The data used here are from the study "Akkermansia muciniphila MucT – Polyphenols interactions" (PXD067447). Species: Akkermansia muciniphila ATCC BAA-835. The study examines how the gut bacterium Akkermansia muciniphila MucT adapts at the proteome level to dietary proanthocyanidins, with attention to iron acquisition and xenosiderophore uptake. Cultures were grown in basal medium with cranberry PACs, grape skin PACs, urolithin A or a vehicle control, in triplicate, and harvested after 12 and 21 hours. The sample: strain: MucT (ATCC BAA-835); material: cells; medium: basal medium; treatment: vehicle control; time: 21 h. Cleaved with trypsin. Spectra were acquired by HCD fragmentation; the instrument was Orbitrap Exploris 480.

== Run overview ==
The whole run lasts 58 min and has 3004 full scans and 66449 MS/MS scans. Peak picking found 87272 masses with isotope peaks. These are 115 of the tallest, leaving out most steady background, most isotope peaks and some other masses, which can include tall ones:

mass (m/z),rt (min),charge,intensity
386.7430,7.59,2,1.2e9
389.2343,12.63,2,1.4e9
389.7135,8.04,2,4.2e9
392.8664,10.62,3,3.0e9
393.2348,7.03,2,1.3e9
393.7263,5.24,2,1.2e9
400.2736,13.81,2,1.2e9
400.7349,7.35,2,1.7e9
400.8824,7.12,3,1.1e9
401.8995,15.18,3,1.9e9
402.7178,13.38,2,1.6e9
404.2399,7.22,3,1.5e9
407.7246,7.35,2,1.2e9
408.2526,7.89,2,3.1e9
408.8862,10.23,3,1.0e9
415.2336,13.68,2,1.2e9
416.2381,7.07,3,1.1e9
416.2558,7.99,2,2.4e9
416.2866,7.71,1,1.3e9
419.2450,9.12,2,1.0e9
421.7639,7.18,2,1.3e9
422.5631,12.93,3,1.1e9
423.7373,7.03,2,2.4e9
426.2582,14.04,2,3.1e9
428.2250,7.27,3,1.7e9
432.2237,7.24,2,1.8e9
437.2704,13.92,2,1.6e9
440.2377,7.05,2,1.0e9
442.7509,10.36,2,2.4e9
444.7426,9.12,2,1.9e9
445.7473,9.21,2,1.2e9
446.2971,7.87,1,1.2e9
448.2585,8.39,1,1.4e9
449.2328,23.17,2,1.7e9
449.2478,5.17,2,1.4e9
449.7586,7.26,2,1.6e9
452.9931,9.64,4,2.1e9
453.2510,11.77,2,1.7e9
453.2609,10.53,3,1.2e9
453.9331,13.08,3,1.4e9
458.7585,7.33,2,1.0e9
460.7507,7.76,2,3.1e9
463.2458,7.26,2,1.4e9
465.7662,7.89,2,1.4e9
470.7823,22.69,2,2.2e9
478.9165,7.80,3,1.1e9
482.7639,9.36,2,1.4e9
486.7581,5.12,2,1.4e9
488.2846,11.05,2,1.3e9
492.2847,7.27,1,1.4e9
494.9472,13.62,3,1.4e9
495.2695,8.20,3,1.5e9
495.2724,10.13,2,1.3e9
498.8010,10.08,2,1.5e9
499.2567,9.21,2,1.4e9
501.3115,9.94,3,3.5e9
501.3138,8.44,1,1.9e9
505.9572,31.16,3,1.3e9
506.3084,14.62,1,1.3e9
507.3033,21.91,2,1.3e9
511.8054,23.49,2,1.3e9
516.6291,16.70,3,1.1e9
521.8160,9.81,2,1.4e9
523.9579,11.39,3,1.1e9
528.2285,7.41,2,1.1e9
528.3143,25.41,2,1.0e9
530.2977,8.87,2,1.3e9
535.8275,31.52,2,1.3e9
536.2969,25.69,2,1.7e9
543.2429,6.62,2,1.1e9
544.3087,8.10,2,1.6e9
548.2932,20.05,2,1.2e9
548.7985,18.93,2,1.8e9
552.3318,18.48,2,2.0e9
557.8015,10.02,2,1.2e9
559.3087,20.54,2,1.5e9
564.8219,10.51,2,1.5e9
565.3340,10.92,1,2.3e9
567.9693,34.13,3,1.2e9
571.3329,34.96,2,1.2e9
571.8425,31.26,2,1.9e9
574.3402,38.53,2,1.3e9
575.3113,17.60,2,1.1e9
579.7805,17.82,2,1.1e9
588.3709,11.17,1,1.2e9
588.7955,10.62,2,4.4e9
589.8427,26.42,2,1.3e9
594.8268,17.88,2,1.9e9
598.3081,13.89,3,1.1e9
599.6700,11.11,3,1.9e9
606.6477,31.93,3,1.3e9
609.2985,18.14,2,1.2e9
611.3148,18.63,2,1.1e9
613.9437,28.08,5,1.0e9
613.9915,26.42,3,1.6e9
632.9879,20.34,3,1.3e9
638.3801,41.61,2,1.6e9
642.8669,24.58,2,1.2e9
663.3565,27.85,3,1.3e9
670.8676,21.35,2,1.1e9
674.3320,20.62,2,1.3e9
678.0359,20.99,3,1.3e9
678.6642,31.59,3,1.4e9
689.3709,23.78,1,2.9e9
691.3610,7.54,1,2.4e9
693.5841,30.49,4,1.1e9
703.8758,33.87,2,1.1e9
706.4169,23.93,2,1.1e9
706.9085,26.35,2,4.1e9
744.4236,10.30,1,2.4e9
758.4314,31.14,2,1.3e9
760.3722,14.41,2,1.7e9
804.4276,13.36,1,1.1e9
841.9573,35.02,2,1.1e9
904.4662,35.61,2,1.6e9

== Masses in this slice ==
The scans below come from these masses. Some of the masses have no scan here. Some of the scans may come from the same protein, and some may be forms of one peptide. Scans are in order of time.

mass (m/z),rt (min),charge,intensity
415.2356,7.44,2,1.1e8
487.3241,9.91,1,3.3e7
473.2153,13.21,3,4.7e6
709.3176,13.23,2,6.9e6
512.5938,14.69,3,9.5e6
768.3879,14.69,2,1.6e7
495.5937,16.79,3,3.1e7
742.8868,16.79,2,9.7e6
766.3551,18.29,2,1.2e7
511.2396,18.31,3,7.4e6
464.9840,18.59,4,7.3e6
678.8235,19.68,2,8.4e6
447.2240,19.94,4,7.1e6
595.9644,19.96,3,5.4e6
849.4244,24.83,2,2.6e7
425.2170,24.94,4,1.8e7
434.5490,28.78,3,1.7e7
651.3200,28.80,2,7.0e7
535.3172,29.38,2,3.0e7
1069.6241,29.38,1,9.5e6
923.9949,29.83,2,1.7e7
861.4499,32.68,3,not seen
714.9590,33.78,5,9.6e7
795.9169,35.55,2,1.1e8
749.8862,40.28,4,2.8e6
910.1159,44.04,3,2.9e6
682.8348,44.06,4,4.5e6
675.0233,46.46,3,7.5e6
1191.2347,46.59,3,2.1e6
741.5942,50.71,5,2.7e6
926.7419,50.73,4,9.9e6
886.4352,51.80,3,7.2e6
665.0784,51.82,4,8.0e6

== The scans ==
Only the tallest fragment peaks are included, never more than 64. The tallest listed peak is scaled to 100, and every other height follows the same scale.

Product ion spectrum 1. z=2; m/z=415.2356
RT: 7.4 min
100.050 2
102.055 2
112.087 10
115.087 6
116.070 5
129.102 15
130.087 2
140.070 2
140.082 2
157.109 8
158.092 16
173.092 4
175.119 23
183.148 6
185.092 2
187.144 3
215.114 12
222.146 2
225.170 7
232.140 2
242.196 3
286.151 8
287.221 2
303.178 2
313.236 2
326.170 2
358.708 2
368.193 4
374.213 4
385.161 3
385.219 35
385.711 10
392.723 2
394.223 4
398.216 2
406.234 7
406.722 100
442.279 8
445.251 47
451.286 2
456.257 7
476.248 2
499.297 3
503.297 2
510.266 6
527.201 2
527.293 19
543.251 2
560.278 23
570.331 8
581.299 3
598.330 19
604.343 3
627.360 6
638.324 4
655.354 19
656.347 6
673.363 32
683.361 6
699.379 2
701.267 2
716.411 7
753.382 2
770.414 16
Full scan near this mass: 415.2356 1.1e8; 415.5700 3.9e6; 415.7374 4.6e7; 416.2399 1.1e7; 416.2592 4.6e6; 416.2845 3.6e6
What it could be:
1) RIDAAAGR 99%
Identified fragments:
| m/z | ion |
|---|---|
| 175.119 | y1 +R |
| 232.140 | y2 +G |
| 303.178 | y3 +A |
| 374.213 | y4 +A |
| 445.251 | y5 +A |
| 560.278 | y6 +D |
| 673.363 | y7 +I |
| 385.219 | b3 +RID |
| 456.257 | b4 +A |
| 527.293 | b5 +A |
| 598.330 | b6 +A |
| 655.354 | b7 +G |
| 157.109 | y1-H2O |
| 158.092 | y1-NH3 |
| 215.114 | y2-NH3 |
| 286.151 | y3-NH3 |
| 543.251 | y6-NH3 |
| 368.193 | b3-NH3 |
| 510.266 | b5-NH3 |
| 581.299 | b6-NH3 |
| 638.324 | b7-NH3 |
| 242.196 | a2 |
| 499.297 | a5 |
| 627.360 | a7 |
| 406.234 | p-H2O^2 |
| 406.722 | p-NH3^2 |
| 112.087 | imm(R-NH3) |

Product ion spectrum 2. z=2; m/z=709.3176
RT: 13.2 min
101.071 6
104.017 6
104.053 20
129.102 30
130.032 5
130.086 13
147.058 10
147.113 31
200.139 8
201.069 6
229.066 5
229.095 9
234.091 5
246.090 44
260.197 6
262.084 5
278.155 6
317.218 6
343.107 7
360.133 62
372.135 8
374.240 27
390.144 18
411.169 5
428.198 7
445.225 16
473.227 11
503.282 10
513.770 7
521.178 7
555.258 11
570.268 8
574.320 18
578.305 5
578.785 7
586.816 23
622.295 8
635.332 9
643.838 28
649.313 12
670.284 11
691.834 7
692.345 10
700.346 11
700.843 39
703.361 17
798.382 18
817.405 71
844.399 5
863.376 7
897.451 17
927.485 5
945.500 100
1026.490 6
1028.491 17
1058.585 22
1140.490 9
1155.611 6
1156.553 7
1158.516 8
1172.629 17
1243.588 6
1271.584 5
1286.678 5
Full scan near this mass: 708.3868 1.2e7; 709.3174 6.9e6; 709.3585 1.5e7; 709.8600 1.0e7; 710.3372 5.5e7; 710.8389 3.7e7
What it could be:
1) C(pam)SQMVKDYNMK 90%
Identified fragments:
| m/z | ion |
|---|---|
| 147.113 | y1 +K |
| 278.155 | y2 +M |
| 555.258 | y4 +YN |
| 670.284 | y5 +D |
| 798.382 | y6 +K |
| 897.451 | y7 +V |
| 1028.491 | y8 +M |
| 1156.553 | y9 +Q |
| 578.785 | y9^2 |
| 1243.588 | y10 +S |
| 622.295 | y10^2 |
| 262.084 | b2 +C(pam)S |
| 390.144 | b3 +Q |
| 521.178 | b4 +M |
| 863.376 | b7 +VKD |
| 1140.490 | b9 +YN |
| 129.102 | y1-H2O |
| 130.086 | y1-NH3 |
| 570.268 | y9-NH3^2 |
| 372.135 | b3-H2O |
| 147.058 | a1 |
| 234.091 | a2 |
| 101.071 | imm(Q) |
| 104.053 | imm(M) |

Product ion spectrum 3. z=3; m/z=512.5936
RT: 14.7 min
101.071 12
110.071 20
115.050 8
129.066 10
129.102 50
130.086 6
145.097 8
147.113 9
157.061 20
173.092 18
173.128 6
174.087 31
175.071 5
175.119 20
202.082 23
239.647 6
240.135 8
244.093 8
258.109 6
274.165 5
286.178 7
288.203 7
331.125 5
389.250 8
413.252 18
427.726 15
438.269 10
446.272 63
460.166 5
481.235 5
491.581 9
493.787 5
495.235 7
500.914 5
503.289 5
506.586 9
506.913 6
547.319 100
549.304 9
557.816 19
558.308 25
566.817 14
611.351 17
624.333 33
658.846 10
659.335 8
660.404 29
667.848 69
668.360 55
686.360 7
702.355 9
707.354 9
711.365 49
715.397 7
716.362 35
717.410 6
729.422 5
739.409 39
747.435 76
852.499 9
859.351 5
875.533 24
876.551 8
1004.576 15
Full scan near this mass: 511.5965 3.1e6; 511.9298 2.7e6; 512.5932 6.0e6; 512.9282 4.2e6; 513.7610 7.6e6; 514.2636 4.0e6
What it could be:
1) NSSDQEKSLTGTLR 99%
Identified fragments:
| m/z | ion |
|---|---|
| 175.119 | y1 +R |
| 288.203 | y2 +L |
| 389.250 | y3 +T |
| 446.272 | y4 +G |
| 547.319 | y5 +T |
| 274.165 | y5^2 |
| 660.404 | y6 +L |
| 747.435 | y7 +S |
| 875.533 | y8 +K |
| 438.269 | y8^2 |
| 1004.576 | y9 +E |
| 566.817 | y10^2 +Q |
| 624.333 | y11^2 +D |
| 667.848 | y12^2 +S |
| 711.365 | y13^2 +S |
| 202.082 | b2 +NS |
| 495.235 | b9^2 |
| 729.422 | y7-H2O |
| 493.787 | y9-H2O^2 |
| 557.816 | y10-H2O^2 |
| 558.308 | y10-NH3^2 |
| 658.846 | y12-H2O^2 |
| 659.335 | y12-NH3^2 |
| 702.355 | y13-H2O^2 |
| 174.087 | a2 |
| 506.586 | p-H2O^3 |
| 506.913 | p-NH3^3 |
| 157.061 | int(SS-H2O) |
| 175.071 | int(SS) |
| 244.093 | int(DQ) |
| 258.109 | int(QE) |
| 331.125 | int(SDQ) |
| 460.166 | int(SDQE) |
| 101.071 | imm(Q) |
Probably co-isolated: TAIAGPPNVGK, charge 2, m/z 512.79; its peaks: y1 147.113, b2 173.092, b3 286.178, y6 611.351, y8 739.409, y9 852.499

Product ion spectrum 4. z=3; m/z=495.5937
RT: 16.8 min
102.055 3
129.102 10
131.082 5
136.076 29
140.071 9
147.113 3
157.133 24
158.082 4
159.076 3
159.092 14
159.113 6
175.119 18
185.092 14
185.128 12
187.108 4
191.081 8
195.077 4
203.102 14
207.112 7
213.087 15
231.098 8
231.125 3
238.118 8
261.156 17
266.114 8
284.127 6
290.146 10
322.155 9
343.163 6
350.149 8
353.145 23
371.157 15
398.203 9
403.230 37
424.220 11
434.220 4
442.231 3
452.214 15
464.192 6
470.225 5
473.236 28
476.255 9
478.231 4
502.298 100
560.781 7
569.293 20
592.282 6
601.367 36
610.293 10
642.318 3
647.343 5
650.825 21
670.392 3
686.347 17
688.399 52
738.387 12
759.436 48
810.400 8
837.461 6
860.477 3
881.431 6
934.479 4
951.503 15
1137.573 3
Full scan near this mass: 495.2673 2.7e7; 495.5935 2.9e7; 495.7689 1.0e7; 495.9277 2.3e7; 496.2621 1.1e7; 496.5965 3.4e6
What it could be:
1) LAYWNVKHPDNK 99%
Identified fragments:
| m/z | ion |
|---|---|
| 147.113 | y1 +K |
| 261.156 | y2 +N |
| 131.082 | y2^2 |
| 473.236 | y4 +PD |
| 610.293 | y5 +H |
| 738.387 | y6 +K |
| 837.461 | y7 +V |
| 951.503 | y8 +N |
| 476.255 | y8^2 |
| 1137.573 | y9 +W |
| 569.293 | y9^2 |
| 650.825 | y10^2 +Y |
| 434.220 | y10^3 |
| 686.347 | y11^2 +A |
| 185.128 | b2 +LA |
| 129.102 | y1-H2O |
| 592.282 | y5-H2O |
| 934.479 | y8-NH3 |
| 560.781 | y9-NH3^2 |
| 642.318 | y10-NH3^2 |
| 157.133 | a2 |
| 350.149 | int(HPD) |
| 464.192 | int(YWN) |
| 136.076 | imm(Y) |
| 159.092 | imm(W) |
Probably co-isolated: ETASVVLDR, charge 2, m/z 495.27; its peaks: y1 175.119, b2 231.098, y2 290.146, y3 403.230, y4 502.298, y5 601.367, y6 688.399, y7 759.436

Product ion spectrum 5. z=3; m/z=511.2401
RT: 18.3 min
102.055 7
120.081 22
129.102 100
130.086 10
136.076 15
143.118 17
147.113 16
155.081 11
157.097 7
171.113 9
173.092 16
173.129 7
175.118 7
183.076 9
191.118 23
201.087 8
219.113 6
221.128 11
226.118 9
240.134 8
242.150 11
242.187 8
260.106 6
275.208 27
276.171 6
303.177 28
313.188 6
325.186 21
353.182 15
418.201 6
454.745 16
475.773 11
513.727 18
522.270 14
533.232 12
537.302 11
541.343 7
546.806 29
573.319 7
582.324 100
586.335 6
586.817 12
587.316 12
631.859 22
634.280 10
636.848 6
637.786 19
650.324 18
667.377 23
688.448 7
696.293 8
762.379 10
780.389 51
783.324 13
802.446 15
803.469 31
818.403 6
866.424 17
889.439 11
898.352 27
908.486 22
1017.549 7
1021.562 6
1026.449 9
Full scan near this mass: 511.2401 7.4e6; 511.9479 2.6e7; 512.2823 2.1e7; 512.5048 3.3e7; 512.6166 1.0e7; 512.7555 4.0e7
What it could be:
1) GSITFKDSYDDQR 99%
Identified fragments:
| m/z | ion |
|---|---|
| 175.118 | y1 +R |
| 303.177 | y2 +Q |
| 418.201 | y3 +D |
| 533.232 | y4 +D |
| 696.293 | y5 +Y |
| 783.324 | y6 +S |
| 898.352 | y7 +D |
| 1026.449 | y8 +K |
| 513.727 | y8^2 |
| 637.786 | y10^2 +TF |
| 240.134 | b3-H2O |
| 818.403 | b8-H2O |
| 120.081 | imm(F) |
| 136.076 | imm(Y) |
Probably co-isolated: EAAVAALKGADFDKK, charge 3, m/z 511.95; its peaks: y1 147.113, b2 201.087, y2 275.208, y4 537.302, y7 780.389, y8 908.486, y9 1021.562

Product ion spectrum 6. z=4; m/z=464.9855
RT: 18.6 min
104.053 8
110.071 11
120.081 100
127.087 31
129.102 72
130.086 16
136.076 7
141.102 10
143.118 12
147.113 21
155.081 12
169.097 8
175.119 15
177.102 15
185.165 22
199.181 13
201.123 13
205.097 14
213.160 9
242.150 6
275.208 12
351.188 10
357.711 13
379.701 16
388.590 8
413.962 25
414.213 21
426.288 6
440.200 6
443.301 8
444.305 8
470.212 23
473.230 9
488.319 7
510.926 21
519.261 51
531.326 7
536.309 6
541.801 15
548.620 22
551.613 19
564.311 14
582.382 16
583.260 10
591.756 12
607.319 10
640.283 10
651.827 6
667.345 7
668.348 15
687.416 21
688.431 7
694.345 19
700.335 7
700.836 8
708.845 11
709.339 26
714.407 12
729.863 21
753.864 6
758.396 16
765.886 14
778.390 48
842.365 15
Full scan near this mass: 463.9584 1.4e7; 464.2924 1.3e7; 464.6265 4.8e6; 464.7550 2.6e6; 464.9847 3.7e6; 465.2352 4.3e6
What it could be:
1) FGPPAC(pam)MPRDPENVKK 90%
Identified fragments:
| m/z | ion |
|---|---|
| 147.113 | y1 +K |
| 275.208 | y2 +K |
| 488.319 | y4 +NV |
| 714.407 | y6 +PE |
| 357.711 | y6^2 |
| 541.801 | y9^2 +PRD |
| 607.319 | y10^2 +M |
| 694.345 | y11^2 +C(pam) |
| 729.863 | y12^2 +A |
| 778.390 | y13^2 +P |
| 519.261 | y13^3 |
| 551.613 | y14^3 +P |
| 413.962 | y14^4 |
| 205.097 | b2 +FG |
| 129.102 | y1-H2O |
| 130.086 | y1-NH3 |
| 177.102 | a2 |
| 104.053 | imm(M) |
| 120.081 | imm(F) |
| 414.213 | y14^4 iso1 |

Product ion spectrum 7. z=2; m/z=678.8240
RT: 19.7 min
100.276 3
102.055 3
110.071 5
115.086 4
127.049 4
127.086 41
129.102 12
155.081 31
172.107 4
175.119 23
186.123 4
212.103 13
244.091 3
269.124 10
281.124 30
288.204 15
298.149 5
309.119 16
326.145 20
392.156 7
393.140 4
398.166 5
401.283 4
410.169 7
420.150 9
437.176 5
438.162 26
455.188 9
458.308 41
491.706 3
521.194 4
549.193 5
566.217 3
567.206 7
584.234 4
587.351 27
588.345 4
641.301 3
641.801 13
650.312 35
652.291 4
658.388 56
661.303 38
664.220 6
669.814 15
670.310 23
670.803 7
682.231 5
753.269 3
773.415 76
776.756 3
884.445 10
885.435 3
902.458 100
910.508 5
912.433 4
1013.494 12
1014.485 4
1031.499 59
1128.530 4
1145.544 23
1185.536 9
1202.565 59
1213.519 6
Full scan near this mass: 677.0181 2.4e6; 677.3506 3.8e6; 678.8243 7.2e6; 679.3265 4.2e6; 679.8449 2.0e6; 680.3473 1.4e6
What it could be:
1) GPGNEEDAEGIIR 99%
Identified fragments:
| m/z | ion |
|---|---|
| 175.119 | y1 +R |
| 288.204 | y2 +I |
| 401.283 | y3 +I |
| 458.308 | y4 +G |
| 587.351 | y5 +E |
| 658.388 | y6 +A |
| 773.415 | y7 +D |
| 902.458 | y8 +E |
| 1031.499 | y9 +E |
| 1145.544 | y10 +N |
| 1202.565 | y11 +G |
| 650.312 | y12^2 +P |
| 155.081 | b2 +GP |
| 212.103 | b3 +G |
| 326.145 | b4 +N |
| 455.188 | b5 +E |
| 584.234 | b6 +E |
| 884.445 | y8-H2O |
| 885.435 | y8-NH3 |
| 1013.494 | y9-H2O |
| 1185.536 | y11-NH3 |
| 641.301 | y12-H2O^2 |
| 641.801 | y12-NH3^2 |
| 309.119 | b4-NH3 |
| 437.176 | b5-H2O |
| 438.162 | b5-NH3 |
| 566.217 | b6-H2O |
| 567.206 | b6-NH3 |
| 682.231 | b7-NH3 |
| 753.269 | b8-NH3 |
| 127.086 | a2 |
| 298.149 | a4 |
| 669.814 | p-H2O^2 |
| 670.310 | p-NH3^2 |
| 244.091 | int(NE) |
| 269.124 | int(PGN) |
| 398.166 | int(PGNE) |
| 102.055 | imm(E) |

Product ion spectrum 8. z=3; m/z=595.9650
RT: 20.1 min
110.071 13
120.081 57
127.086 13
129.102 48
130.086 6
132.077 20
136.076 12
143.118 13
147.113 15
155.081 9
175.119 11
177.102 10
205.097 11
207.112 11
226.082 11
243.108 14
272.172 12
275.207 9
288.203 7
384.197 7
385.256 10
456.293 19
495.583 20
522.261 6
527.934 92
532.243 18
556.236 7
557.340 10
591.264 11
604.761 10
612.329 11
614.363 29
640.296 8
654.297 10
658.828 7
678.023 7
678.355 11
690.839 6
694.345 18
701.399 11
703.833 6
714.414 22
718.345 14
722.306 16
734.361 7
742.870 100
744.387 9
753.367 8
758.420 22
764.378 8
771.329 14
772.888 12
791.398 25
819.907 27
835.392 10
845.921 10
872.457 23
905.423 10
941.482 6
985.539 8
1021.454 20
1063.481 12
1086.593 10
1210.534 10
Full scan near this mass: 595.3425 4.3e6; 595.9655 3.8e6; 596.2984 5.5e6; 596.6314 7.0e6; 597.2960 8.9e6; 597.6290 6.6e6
Relative to scan 6, this peptide measures about 71.04 Da lighter. The peaks in common include that scan's b2, y1, y2 and y6. Moved by the same mass, divided by the ion's charge: that scan's y11^2 to 658.828, y12^2 to 694.345, y13^2 to 742.870, y13^3 to 495.583, y14^3 to 527.934.
What it could be:
1) FGPPACMPRDPENVKK 99%
Identified fragments:
| m/z | ion |
|---|---|
| 147.113 | y1 +K |
| 275.207 | y2 +K |
| 714.414 | y6 |
| 985.539 | y8 +RD |
| 658.828 | y11^2 +CMP |
| 694.345 | y12^2 +A |
| 742.870 | y13^2 +P |
| 495.583 | y13^3 |
| 791.398 | y14^2 +P |
| 527.934 | y14^3 |
| 819.907 | y15^2 +G |
| 205.097 | b2 +FG |
| 129.102 | y1-H2O |
| 130.086 | y1-NH3 |
| 734.361 | y13-NH3^2 |
| 177.102 | a2 |
| 120.081 | imm(F) |
Probably co-isolated: AVGELMANQCR, charge 2, m/z 596.28; its peaks: y1 175.119, y5 591.264, y6 722.306, y7 835.392, y9 1021.454

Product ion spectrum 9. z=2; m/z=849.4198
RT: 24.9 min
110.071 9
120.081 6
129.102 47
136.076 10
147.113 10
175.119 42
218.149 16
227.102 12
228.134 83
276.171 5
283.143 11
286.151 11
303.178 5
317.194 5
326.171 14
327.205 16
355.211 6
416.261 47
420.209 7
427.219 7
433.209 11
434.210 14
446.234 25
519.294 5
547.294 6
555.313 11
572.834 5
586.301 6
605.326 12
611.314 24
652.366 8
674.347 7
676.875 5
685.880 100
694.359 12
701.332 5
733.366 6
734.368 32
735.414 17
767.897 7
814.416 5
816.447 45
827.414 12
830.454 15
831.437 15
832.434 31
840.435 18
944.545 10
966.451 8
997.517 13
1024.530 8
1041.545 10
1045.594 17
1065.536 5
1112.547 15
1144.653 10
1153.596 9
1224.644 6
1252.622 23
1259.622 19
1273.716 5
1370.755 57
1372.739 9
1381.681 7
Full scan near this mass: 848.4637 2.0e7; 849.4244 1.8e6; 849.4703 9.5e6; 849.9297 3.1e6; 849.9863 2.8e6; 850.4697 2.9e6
What it could be:
1) YFKFDGISTHFHAK 90%
Identified fragments:
| m/z | ion |
|---|---|
| 147.113 | y1 +K |
| 218.149 | y2 +A |
| 355.211 | y3 +H |
| 827.414 | y7 |
| 997.517 | y9 +GI |
| 1112.547 | y10 +D |
| 1259.622 | y11 +F |
| 694.359 | y12^2 +K |
| 767.897 | y13^2 +F |
| 586.301 | b4 |
| 701.332 | b5 +D |
| 129.102 | y1-H2O |
| 427.219 | b7-H2O^2 |
| 283.143 | a2 |
| 110.071 | imm(H) |
| 120.081 | imm(F) |
| 136.076 | imm(Y) |
Probably co-isolated: INVPEVTKPLSVSDAK, charge 2, m/z 848.98; its peaks: b2 228.134, b3 327.205, y4 420.209, b6 652.366, y8 816.447, y9 944.545, y10 1045.594, y11 1144.653, y13 1370.755

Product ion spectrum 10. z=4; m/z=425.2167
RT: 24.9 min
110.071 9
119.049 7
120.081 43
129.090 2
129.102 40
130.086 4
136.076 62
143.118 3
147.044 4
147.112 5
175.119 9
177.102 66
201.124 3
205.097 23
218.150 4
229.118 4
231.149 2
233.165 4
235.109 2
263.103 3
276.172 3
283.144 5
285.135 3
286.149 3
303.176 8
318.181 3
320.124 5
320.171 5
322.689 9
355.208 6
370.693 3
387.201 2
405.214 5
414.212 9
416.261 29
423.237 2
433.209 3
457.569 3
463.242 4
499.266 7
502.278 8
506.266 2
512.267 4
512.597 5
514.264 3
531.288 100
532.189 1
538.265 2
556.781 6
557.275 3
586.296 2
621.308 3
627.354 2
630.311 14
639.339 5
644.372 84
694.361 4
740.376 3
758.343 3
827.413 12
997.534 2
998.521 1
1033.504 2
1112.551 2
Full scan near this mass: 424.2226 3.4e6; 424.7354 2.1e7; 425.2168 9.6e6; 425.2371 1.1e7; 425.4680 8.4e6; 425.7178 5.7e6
Same neutral mass as scan 9, at another charge and at about the same time. The peaks in common include scan 9's b4, y1, y2, y3, y7, y9, y10 and y12^2.
What it could be:
1) YFKFDGISTHFHAK 99%
Identified fragments:
| m/z | ion |
|---|---|
| 147.112 | y1 +K |
| 218.150 | y2 +A |
| 355.208 | y3 +H |
| 502.278 | y4 +F |
| 639.339 | y5 +H |
| 320.171 | y5^2 |
| 740.376 | y6 +T |
| 370.693 | y6^2 |
| 827.413 | y7 +S |
| 414.212 | y7^2 |
| 997.534 | y9 +GI |
| 499.266 | y9^2 |
| 1112.551 | y10 +D |
| 556.781 | y10^2 |
| 630.311 | y11^2 +F |
| 694.361 | y12^2 +K |
| 463.242 | y12^3 |
| 512.267 | y13^3 +F |
| 586.296 | b4 |
| 758.343 | b6 +DG |
| 129.102 | y1-H2O |
| 130.086 | y1-NH3 |
| 201.124 | y2-NH3 |
| 405.214 | y7-H2O^2 |
| 621.308 | y11-H2O^2 |
| 283.144 | a2 |
| 320.124 | int(FDG) |
| 423.237 | int(FKF) |
| 538.265 | int(FKFD) |
| 110.071 | imm(H) |
| 120.081 | imm(F) |
| 136.076 | imm(Y) |
| 512.597 | y13^3 iso1 |
Probably co-isolated: GFIDIQR, charge 2, m/z 424.74; its peaks: y1 175.119, b2 205.097, y2 303.176, b3 318.181, y3 416.261, b4 433.209, y4 531.288, y5 644.372

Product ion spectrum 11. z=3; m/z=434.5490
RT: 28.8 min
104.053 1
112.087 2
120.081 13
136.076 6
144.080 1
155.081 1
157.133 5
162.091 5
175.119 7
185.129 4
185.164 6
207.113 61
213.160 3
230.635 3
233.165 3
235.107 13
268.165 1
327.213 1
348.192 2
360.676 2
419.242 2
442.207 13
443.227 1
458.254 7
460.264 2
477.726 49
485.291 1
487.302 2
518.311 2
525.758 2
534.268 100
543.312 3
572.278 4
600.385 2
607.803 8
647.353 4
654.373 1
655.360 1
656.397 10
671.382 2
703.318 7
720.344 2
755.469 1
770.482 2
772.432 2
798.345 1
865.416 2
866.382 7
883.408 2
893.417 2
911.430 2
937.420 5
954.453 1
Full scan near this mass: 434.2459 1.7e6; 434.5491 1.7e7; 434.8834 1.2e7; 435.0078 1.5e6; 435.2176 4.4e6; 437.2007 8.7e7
What it could be:
1) SFLAYMERER 99%
Identified fragments:
| m/z | ion |
|---|---|
| 175.119 | y1 +R |
| 460.264 | y3 +RE |
| 230.635 | y3^2 |
| 720.344 | y5 +ME |
| 360.676 | y5^2 |
| 883.408 | y6 +Y |
| 442.207 | y6^2 |
| 954.453 | y7 +A |
| 477.726 | y7^2 |
| 534.268 | y8^2 +L |
| 607.803 | y9^2 +F |
| 235.107 | b2 +SF |
| 348.192 | b3 +L |
| 572.278 | y4-NH3 |
| 703.318 | y5-NH3 |
| 866.382 | y6-NH3 |
| 937.420 | y7-NH3 |
| 525.758 | y8-NH3^2 |
| 207.113 | a2 |
| 157.133 | int(LA-CO) |
| 185.129 | int(LA) |
| 104.053 | imm(M) |
| 112.087 | imm(R-NH3) |
| 120.081 | imm(F) |
| 136.076 | imm(Y) |

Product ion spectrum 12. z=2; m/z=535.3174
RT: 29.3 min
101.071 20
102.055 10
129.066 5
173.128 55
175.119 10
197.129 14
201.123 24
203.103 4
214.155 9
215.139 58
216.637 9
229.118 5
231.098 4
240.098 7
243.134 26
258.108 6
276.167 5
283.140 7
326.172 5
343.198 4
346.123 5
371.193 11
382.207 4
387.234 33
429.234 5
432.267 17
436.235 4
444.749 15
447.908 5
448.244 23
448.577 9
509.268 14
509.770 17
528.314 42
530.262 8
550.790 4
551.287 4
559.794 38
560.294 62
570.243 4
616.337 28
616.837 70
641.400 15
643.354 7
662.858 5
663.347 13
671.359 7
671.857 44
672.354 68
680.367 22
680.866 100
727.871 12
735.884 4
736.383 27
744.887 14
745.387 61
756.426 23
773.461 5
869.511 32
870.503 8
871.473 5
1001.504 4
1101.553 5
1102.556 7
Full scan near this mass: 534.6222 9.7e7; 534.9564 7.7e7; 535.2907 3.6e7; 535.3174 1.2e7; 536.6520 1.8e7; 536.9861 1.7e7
What it could be:
1) SILDIPANVK 90%
Identified fragments:
| m/z | ion |
|---|---|
| 528.314 | y5 |
| 641.400 | y6 +I |
| 756.426 | y7 +D |
| 869.511 | y8 +L |
| 201.123 | b2 +SI |
| 429.234 | b4 +LD |
| 343.198 | y3-NH3 |
| 173.128 | a2 |

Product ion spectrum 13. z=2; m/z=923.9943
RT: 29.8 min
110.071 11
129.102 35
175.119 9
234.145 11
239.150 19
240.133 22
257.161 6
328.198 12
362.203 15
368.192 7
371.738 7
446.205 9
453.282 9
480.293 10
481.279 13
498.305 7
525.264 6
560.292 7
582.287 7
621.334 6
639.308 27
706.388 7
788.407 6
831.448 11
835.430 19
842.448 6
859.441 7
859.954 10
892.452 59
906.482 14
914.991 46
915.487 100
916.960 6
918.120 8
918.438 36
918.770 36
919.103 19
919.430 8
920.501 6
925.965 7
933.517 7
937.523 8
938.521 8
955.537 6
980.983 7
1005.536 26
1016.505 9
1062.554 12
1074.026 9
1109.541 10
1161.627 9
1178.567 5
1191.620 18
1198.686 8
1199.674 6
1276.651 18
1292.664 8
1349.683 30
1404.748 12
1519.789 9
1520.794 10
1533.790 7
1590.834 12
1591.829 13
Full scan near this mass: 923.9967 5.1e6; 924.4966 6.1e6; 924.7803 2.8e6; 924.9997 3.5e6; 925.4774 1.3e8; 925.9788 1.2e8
What it could be:
1) QKAGIGTWLGPVGGYGASK 99%
Identified fragments:
| m/z | ion |
|---|---|
| 234.145 | y2 +SK |
| 362.203 | y4 +GA |
| 525.264 | y5 +Y |
| 582.287 | y6 +G |
| 639.308 | y7 +G |
| 835.430 | y9 +PV |
| 892.452 | y10 +G |
| 1005.536 | y11 +L |
| 1191.620 | y12 +W |
| 1292.664 | y13 +T |
| 1349.683 | y14 +G |
| 1519.789 | y16 +GI |
| 1590.834 | y17 +A |
| 257.161 | b2 +QK |
| 328.198 | b3 +A |
| 498.305 | b5 +GI |
| 842.448 | b8 +GTW |
| 955.537 | b9 +L |
| 129.102 | y1-H2O |
| 239.150 | b2-H2O |
| 240.133 | b2-NH3 |
| 368.192 | b4-NH3 |
| 480.293 | b5-H2O |
| 481.279 | b5-NH3 |
| 937.523 | b9-H2O |
| 914.991 | p-H2O^2 |
| 915.487 | p-NH3^2 |
| 938.521 | b9-H2O iso1 |
| 1520.794 | y16 iso1 |
| 1591.829 | y17 iso1 |

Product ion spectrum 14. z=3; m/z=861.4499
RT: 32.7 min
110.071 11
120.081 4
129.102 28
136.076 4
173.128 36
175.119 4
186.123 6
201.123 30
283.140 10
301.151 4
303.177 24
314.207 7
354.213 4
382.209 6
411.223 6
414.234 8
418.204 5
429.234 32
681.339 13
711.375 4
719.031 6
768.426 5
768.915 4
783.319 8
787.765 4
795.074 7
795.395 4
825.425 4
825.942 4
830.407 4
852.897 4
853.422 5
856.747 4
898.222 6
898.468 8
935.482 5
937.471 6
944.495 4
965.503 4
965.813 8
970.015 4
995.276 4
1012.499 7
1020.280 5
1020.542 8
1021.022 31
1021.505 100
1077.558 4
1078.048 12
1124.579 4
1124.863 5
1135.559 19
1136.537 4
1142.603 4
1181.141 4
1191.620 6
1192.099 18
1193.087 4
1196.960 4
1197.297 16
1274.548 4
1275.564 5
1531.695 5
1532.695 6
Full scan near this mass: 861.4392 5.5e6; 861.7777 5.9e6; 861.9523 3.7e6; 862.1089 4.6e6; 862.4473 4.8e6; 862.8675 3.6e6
Compared with scan 5, the neutral mass is about 1050.63 Da heavier. Shared peaks include scan 5's y1, y2, y3 and y6.
What it could be:
1) SILDIPANVKGSITFKDSYDDQR 90%
Identified fragments:
| m/z | ion |
|---|---|
| 175.119 | y1 +R |
| 303.177 | y2 +Q |
| 418.204 | y3 +D |
| 783.319 | y6 +SYD |
| 1274.548 | y10 |
| 1531.695 | y13 +GSI |
| 830.407 | y14^2 +K |
| 1021.022 | y18^2 |
| 1077.558 | y19^2 +I |
| 1191.620 | y21^2 +LD |
| 201.123 | b2 +SI |
| 314.207 | b3 +L |
| 429.234 | b4 +D |
| 1012.499 | y18-NH3^2 |
| 411.223 | b4-H2O |
| 173.128 | a2 |
| 283.140 | int(PAN) |
| 382.209 | int(PANV) |
| 120.081 | imm(F) |
| 136.076 | imm(Y) |
| 1532.695 | y13 iso1 |

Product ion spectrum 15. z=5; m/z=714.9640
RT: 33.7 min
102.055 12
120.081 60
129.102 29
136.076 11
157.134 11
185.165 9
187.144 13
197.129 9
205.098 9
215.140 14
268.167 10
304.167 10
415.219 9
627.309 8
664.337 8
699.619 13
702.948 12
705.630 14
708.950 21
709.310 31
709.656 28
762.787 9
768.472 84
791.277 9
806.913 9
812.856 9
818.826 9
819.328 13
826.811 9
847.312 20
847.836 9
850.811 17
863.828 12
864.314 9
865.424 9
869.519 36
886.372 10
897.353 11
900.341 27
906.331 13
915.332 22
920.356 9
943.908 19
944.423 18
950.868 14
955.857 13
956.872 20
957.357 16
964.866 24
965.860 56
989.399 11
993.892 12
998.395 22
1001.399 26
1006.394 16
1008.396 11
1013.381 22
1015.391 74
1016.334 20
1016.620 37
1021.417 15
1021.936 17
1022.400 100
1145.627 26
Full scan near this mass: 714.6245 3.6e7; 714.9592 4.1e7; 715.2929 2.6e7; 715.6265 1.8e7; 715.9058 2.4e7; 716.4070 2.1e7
What it could be:
1) LAYWNVKHPDNKIGNFQLSNKEYFDAFVGR 60%
Identified fragments:
| m/z | ion |
|---|---|
| 664.337 | y6 |
| 157.134 | a2 |
| 102.055 | imm(E) |
| 120.081 | imm(F) |
| 136.076 | imm(Y) |
Probably co-isolated: VSVEFTPALQIAR, charge 2, m/z 715.90; its peaks: b4 415.219, y7 768.472, y8 869.519, y10 1145.627

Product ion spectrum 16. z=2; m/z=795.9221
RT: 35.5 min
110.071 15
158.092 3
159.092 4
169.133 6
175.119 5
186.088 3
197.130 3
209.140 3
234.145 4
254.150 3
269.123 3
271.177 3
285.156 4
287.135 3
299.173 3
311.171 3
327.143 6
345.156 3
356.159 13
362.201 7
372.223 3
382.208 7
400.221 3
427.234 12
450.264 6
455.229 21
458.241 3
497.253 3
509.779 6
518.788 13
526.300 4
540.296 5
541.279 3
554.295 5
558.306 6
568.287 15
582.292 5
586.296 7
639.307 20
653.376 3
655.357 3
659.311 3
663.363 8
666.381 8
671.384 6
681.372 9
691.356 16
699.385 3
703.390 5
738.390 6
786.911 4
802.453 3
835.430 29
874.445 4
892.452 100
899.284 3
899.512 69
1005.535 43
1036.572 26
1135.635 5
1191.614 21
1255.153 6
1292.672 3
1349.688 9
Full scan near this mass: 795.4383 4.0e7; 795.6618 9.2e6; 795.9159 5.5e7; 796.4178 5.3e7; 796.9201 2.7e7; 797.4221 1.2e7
Relative to scan 13, the neutral mass is about 256.14 Da lighter. Recurring here: scan 13's y6, y7, y9, y10, y11, y12, y13 and y14. Shifted by that mass: that scan's b8 to 586.296 (b6 here), b9 to 699.385 (b7 here).
What it could be:
1) AGIGTWLGPVGGYGASK 99%
Identified fragments:
| m/z | ion |
|---|---|
| 234.145 | y2 +SK |
| 362.201 | y4 +GA |
| 582.292 | y6 +GY |
| 639.307 | y7 +G |
| 738.390 | y8 +V |
| 835.430 | y9 +P |
| 892.452 | y10 +G |
| 1005.535 | y11 +L |
| 1191.614 | y12 +W |
| 1292.672 | y13 +T |
| 1349.688 | y14 +G |
| 299.173 | b4 |
| 400.221 | b5 +T |
| 586.296 | b6 +W |
| 699.385 | b7 +L |
| 874.445 | y10-H2O |
| 382.208 | b5-H2O |
| 568.287 | b6-H2O |
| 681.372 | b7-H2O |
| 271.177 | a4 |
| 372.223 | a5 |
| 558.306 | a6 |
| 671.384 | a7 |
| 786.911 | p-H2O^2 |
| 169.133 | int(PV-CO) |
| 197.130 | int(PV) |
| 254.150 | int(GPV) |
| 311.171 | int(GPVG) |
| 327.143 | int(GTW-H2O) |
| 345.156 | int(GTW) |
| 458.241 | int(IGTW) |
| 159.092 | imm(W) |

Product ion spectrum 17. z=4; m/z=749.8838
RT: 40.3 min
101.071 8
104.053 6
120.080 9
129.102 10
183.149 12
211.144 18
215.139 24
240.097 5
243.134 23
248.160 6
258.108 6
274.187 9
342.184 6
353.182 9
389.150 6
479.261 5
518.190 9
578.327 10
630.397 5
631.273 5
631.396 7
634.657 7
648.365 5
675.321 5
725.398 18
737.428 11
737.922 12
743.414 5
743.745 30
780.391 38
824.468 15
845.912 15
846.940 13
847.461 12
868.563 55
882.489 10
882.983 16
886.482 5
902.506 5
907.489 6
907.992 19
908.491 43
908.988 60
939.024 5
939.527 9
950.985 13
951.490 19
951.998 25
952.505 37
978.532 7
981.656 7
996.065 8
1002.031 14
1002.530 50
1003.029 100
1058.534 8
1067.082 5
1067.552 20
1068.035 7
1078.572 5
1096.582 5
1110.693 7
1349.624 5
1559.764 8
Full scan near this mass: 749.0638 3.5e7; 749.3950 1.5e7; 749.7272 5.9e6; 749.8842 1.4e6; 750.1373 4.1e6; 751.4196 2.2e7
What it could be:
1) LVHEVFVQGSPLMPINSMMTHGLMVTK 90%
Identified fragments:
| m/z | ion |
|---|---|
| 248.160 | y2 +TK |
| 886.482 | y8 |
| 1349.624 | y12 |
| 675.321 | y12^2 |
| 1559.764 | y14 +PI |
| 780.391 | y14^2 |
| 845.912 | y15^2 +M |
| 950.985 | y17^2 +PL |
| 479.261 | b4 |
| 578.327 | b5 +V |
| 725.398 | b6 +F |
| 824.468 | b7 +V |
| 1096.582 | b10 +QGS |
| 129.102 | y1-H2O |
| 1078.572 | b10-H2O |
| 101.071 | imm(Q) |
| 104.053 | imm(M) |
| 120.080 | imm(F) |
| 951.490 | y17^2 iso1 |
| 951.998 | y17^2 iso2 |
| 952.505 | y17^2 iso3 |

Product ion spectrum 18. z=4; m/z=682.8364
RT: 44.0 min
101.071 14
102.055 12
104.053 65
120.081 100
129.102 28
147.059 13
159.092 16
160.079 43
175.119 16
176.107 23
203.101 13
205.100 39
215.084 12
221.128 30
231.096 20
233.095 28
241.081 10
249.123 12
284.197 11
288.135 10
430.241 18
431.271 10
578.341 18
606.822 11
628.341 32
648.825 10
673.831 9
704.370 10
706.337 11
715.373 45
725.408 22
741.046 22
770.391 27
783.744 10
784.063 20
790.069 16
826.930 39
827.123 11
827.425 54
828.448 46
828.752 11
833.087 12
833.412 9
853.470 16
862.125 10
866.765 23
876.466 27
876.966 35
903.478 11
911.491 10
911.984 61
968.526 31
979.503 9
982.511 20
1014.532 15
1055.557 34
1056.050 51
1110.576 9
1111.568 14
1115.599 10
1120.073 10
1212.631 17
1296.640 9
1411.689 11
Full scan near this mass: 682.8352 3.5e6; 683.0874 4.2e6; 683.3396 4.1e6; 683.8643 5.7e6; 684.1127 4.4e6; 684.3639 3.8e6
What it could be:
1) MTEEQC(pam)LAVLKDWQEQFFQKR 90%
Identified fragments:
| m/z | ion |
|---|---|
| 175.119 | y1 +R |
| 431.271 | y3 +QK |
| 578.341 | y4 +F |
| 725.408 | y5 +F |
| 853.470 | y6 +Q |
| 982.511 | y7 +E |
| 1110.576 | y8 +Q |
| 1296.640 | y9 +W |
| 648.825 | y9^2 |
| 1411.689 | y10 +D |
| 706.337 | y10^2 |
| 770.391 | y11^2 +K |
| 826.930 | y12^2 +L |
| 876.466 | y13^2 +V |
| 911.984 | y14^2 +A |
| 968.526 | y15^2 +L |
| 1055.557 | y16^2 +C(pam) |
| 233.095 | b2 +MT |
| 903.478 | y14-NH3^2 |
| 215.084 | b2-H2O |
| 205.100 | a2 |
| 203.101 | int(TE-CO) |
| 231.096 | int(TE) |
| 284.197 | int(LAV) |
| 288.135 | int(C(pam)L) |
| 101.071 | imm(Q) |
| 102.055 | imm(E) |
| 104.053 | imm(M) |
| 120.081 | imm(F) |
| 159.092 | imm(W) |
| 827.425 | y12^2 iso1 |
| 876.966 | y13^2 iso1 |
| 1056.050 | y16^2 iso1 |

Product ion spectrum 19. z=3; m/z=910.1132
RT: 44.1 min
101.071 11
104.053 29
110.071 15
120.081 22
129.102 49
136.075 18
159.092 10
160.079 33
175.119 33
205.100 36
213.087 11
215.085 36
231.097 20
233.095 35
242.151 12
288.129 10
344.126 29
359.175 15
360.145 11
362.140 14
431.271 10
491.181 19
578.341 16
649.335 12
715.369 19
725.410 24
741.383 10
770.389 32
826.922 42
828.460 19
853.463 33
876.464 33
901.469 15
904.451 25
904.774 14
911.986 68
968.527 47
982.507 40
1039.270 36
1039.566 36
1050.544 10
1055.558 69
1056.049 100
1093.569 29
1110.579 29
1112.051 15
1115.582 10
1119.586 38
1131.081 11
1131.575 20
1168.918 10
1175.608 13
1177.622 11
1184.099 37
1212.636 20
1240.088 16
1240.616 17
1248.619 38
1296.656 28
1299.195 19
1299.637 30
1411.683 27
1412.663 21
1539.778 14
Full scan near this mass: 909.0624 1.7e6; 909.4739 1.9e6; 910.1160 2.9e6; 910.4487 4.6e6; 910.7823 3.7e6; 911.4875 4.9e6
Same neutral mass as scan 18, at another charge and at about the same time. Recurring here: that scan's y9, y10, y11^2, y12^2, y13^2, y14^2, y15^2 and y16^2.
What it could be:
1) MTEEQC(pam)LAVLKDWQEQFFQKR 90%
Identified fragments:
| m/z | ion |
|---|---|
| 175.119 | y1 +R |
| 431.271 | y3 +QK |
| 578.341 | y4 +F |
| 725.410 | y5 +F |
| 853.463 | y6 +Q |
| 982.507 | y7 +E |
| 1110.579 | y8 +Q |
| 1296.656 | y9 +W |
| 1411.683 | y10 +D |
| 1539.778 | y11 +K |
| 770.389 | y11^2 |
| 826.922 | y12^2 +L |
| 876.464 | y13^2 +V |
| 911.986 | y14^2 +A |
| 968.527 | y15^2 +L |
| 1055.558 | y16^2 +C(pam) |
| 1119.586 | y17^2 +Q |
| 1184.099 | y18^2 +E |
| 1248.619 | y19^2 +E |
| 233.095 | b2 +MT |
| 362.140 | b3 +E |
| 491.181 | b4 +E |
| 1175.608 | y18-NH3^2 |
| 1240.088 | y19-NH3^2 |
| 215.085 | b2-H2O |
| 344.126 | b3-H2O |
| 1299.637 | b11-H2O |
| 205.100 | a2 |
| 904.451 | p-NH3^3 |
| 213.087 | int(TE-H2O) |
| 231.097 | int(TE) |
| 359.175 | int(C(pam)LA) |
| 101.071 | imm(Q) |
| 104.053 | imm(M) |
| 120.081 | imm(F) |
| 159.092 | imm(W) |

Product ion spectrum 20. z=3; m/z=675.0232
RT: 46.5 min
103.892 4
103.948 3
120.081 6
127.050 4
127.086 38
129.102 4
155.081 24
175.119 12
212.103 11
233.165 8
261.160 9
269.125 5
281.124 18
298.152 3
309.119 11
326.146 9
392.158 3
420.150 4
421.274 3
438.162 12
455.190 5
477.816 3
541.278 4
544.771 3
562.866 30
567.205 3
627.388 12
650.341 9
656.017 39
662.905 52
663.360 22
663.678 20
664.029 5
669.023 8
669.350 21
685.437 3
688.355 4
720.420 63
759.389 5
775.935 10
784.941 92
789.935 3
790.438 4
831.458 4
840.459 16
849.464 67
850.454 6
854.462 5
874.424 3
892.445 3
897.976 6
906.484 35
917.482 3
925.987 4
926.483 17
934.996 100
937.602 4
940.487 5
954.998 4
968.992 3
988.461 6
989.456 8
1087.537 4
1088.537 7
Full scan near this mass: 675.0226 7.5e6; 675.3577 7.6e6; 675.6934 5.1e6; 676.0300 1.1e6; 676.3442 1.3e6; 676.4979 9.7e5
Relative to scan 7, this peptide measures about 666.41 Da heavier. Recurring here: scan 7's b2, b3, b4, b5 and y1.
What it could be:
1) GPGNEEDAEGIIRVLNALR 99%
Identified fragments:
| m/z | ion |
|---|---|
| 175.119 | y1 +R |
| 685.437 | y6 |
| 421.274 | y7^2 +R |
| 477.816 | y8^2 +I |
| 562.866 | y10^2 +GI |
| 627.388 | y11^2 +E |
| 662.905 | y12^2 +A |
| 720.420 | y13^2 +D |
| 784.941 | y14^2 +E |
| 849.464 | y15^2 +E |
| 906.484 | y16^2 +N |
| 934.996 | y17^2 +G |
| 656.017 | y18^3 +P |
| 155.081 | b2 +GP |
| 212.103 | b3 +G |
| 326.146 | b4 +N |
| 455.190 | b5 +E |
| 937.602 | y8-NH3 |
| 775.935 | y14-H2O^2 |
| 840.459 | y15-H2O^2 |
| 897.976 | y16-NH3^2 |
| 925.987 | y17-H2O^2 |
| 926.483 | y17-NH3^2 |
| 309.119 | b4-NH3 |
| 438.162 | b5-NH3 |
| 567.205 | b6-NH3 |
| 127.086 | a2 |
| 298.152 | a4 |
| 669.023 | p-H2O^3 |
| 669.350 | p-NH3^3 |
| 269.125 | int(PGN) |

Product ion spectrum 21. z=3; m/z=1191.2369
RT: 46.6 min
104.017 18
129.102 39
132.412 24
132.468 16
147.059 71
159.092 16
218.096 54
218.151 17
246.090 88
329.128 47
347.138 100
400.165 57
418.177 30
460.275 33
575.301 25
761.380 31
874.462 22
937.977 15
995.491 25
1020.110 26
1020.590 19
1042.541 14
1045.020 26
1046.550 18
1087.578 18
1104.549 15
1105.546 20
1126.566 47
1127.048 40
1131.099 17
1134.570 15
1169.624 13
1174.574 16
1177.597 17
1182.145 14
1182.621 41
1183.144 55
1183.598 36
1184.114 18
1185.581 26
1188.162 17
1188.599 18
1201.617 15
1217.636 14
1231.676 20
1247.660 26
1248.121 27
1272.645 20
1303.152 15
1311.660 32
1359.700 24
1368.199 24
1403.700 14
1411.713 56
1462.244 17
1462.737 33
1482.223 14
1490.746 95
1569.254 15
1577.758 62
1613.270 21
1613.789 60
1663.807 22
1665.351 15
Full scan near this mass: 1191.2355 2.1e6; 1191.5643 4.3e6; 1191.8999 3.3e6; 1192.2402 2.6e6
What it could be: none found

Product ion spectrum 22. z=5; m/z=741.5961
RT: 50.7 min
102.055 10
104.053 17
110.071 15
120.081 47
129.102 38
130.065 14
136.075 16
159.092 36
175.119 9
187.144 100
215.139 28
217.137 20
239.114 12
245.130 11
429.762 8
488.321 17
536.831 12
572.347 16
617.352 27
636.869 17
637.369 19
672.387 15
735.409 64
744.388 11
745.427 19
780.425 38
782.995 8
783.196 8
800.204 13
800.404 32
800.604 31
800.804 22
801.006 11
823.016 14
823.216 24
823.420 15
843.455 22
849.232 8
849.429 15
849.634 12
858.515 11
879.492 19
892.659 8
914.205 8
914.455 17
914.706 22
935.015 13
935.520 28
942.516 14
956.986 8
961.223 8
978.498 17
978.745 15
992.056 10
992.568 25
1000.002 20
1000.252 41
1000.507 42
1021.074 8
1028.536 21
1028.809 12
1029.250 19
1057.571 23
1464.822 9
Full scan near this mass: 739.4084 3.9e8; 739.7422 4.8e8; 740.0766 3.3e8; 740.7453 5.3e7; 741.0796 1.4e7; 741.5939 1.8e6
What it could be:
1) TLDGFSGSSVNIDKEISFTLKPFEVLVYEGGKVK 90%
Identified fragments:
| m/z | ion |
|---|---|
| 488.321 | y5 |
| 780.425 | y7 +YE |
| 879.492 | y8 +V |
| 992.568 | y9 +L |
| 1464.822 | y13 |
| 1021.074 | y18^2 |
| 1057.571 | y29^3 |
| 215.139 | b2 +TL |
| 129.102 | y1-H2O |
| 187.144 | a2 |
| 102.055 | imm(E) |
| 120.081 | imm(F) |
| 136.075 | imm(Y) |

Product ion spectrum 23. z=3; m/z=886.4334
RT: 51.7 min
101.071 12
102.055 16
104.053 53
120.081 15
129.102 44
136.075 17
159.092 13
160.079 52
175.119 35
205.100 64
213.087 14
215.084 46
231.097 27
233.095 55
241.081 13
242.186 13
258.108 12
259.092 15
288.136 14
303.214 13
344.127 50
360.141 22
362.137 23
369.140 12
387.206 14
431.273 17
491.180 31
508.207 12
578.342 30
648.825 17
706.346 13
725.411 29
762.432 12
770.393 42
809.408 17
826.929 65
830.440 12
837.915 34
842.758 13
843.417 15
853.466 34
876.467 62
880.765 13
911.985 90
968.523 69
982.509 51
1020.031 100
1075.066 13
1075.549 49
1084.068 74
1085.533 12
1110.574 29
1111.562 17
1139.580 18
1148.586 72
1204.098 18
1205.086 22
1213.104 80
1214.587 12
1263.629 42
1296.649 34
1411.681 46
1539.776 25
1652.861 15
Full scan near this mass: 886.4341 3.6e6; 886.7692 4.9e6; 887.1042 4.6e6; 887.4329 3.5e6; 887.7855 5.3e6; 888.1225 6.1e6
Relative to scan 18, the neutral mass is about 71.04 Da lighter. Shared peaks include scan 18's y9^2, y10, y10^2, y11^2, y12^2, y13^2, y14^2 and y15^2. Shifted by that mass, divided by the ion's charge: scan 18's y16^2 to 1020.031.
What it could be:
1) MTEEQCLAVLKDWQEQFFQKR 99%
Identified fragments:
| m/z | ion |
|---|---|
| 175.119 | y1 +R |
| 303.214 | y2 +K |
| 431.273 | y3 +Q |
| 578.342 | y4 +F |
| 725.411 | y5 +F |
| 853.466 | y6 +Q |
| 982.509 | y7 +E |
| 1110.574 | y8 +Q |
| 1296.649 | y9 +W |
| 648.825 | y9^2 |
| 1411.681 | y10 +D |
| 706.346 | y10^2 |
| 1539.776 | y11 +K |
| 770.393 | y11^2 |
| 1652.861 | y12 +L |
| 826.929 | y12^2 |
| 876.467 | y13^2 +V |
| 911.985 | y14^2 +A |
| 968.523 | y15^2 +L |
| 1020.031 | y16^2 +C |
| 1084.068 | y17^2 +Q |
| 1148.586 | y18^2 +E |
| 1213.104 | y19^2 +E |
| 1263.629 | y20^2 +T |
| 842.758 | y20^3 |
| 233.095 | b2 +MT |
| 362.137 | b3 +E |
| 491.180 | b4 +E |
| 1075.066 | y17-H2O^2 |
| 1075.549 | y17-NH3^2 |
| 1139.580 | y18-H2O^2 |
| 1204.098 | y19-H2O^2 |
| 215.084 | b2-H2O |
| 344.127 | b3-H2O |
| 205.100 | a2 |
| 880.765 | p-NH3^3 |
| 213.087 | int(TE-H2O) |
| 231.097 | int(TE) |
| 241.081 | int(EE-H2O) |
| 242.186 | int(LK) |
| 258.108 | int(EQ) |
| 259.092 | int(EE) |
| 288.136 | int(CLA) |
| 360.141 | int(TEE) |
| 387.206 | int(CLAV) |
| 101.071 | imm(Q) |
| 102.055 | imm(E) |
| 104.053 | imm(M) |
| 120.081 | imm(F) |
| 159.092 | imm(W) |

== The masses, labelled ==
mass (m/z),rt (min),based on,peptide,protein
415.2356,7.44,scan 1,RIDAAAGR,Enterotoxin (B2UMB0)
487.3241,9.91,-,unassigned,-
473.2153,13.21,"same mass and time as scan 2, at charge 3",C(pam)SQMVKDYNMK,Enterotoxin (B2UMB0)
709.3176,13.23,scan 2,C(pam)SQMVKDYNMK,Enterotoxin (B2UMB0)
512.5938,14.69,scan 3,NSSDQEKSLTGTLR,Enterotoxin (B2UMB0)
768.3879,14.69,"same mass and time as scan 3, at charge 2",NSSDQEKSLTGTLR,Enterotoxin (B2UMB0)
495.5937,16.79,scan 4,LAYWNVKHPDNK,Enterotoxin (B2UMB0)
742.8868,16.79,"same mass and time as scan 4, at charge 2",LAYWNVKHPDNK,Enterotoxin (B2UMB0)
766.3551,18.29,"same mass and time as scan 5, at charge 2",GSITFKDSYDDQR,Enterotoxin (B2UMB0)
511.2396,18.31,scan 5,GSITFKDSYDDQR,Enterotoxin (B2UMB0)
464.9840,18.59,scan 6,FGPPAC(pam)MPRDPENVKK,Enterotoxin (B2UMB0)
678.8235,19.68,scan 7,GPGNEEDAEGIIR,Enterotoxin (B2UMB0)
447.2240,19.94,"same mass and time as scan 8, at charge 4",FGPPACMPRDPENVKK,Enterotoxin (B2UMB0)
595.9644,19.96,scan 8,FGPPACMPRDPENVKK,Enterotoxin (B2UMB0)
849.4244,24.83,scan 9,YFKFDGISTHFHAK,Enterotoxin (B2UMB0)
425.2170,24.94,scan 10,YFKFDGISTHFHAK,Enterotoxin (B2UMB0)
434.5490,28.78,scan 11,SFLAYMERER,Enterotoxin (B2UMB0)
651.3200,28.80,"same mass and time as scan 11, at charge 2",SFLAYMERER,Enterotoxin (B2UMB0)
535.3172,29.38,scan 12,SILDIPANVK,Enterotoxin (B2UMB0)
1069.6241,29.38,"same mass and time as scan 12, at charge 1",SILDIPANVK,Enterotoxin (B2UMB0)
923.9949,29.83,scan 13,QKAGIGTWLGPVGGYGASK,Enterotoxin (B2UMB0)
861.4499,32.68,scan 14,SILDIPANVKGSITFKDSYDDQR,Enterotoxin (B2UMB0)
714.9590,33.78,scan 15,LAYWNVKHPDNKIGNFQLSNKEYFDAFVGR (uncertain),"Enterotoxin (B2UMB0), if the peptide is right"
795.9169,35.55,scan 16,AGIGTWLGPVGGYGASK,Enterotoxin (B2UMB0)
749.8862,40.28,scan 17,LVHEVFVQGSPLMPINSMMTHGLMVTK,Enterotoxin (B2UMB0)
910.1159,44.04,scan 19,MTEEQC(pam)LAVLKDWQEQFFQKR,Enterotoxin (B2UMB0)
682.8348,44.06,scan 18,MTEEQC(pam)LAVLKDWQEQFFQKR,Enterotoxin (B2UMB0)
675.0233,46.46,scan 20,GPGNEEDAEGIIRVLNALR,Enterotoxin (B2UMB0)
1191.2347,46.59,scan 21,unassigned,-
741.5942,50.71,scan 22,TLDGFSGSSVNIDKEISFTLKPFEVLVYEGGKVK,Enterotoxin (B2UMB0)
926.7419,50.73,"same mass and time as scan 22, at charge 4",TLDGFSGSSVNIDKEISFTLKPFEVLVYEGGKVK,Enterotoxin (B2UMB0)
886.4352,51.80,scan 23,MTEEQCLAVLKDWQEQFFQKR,Enterotoxin (B2UMB0)
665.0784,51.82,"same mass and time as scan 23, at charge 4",MTEEQCLAVLKDWQEQFFQKR,Enterotoxin (B2UMB0)

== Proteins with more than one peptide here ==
- Scans 1, 2, 3, 4, 5, 6, 7, 8, 9, 10, 11, 12, 13, 14, 16, 17, 18, 19, 20, 22 and 23: 17 peptides of Enterotoxin (Amuc_0216, B2UMB0). These scans cover residues 402-411, 441-461, 493-519, 523-534, 553-596, 649-691 and 775-845 of its 845 residues. Scan 15 may belong here too.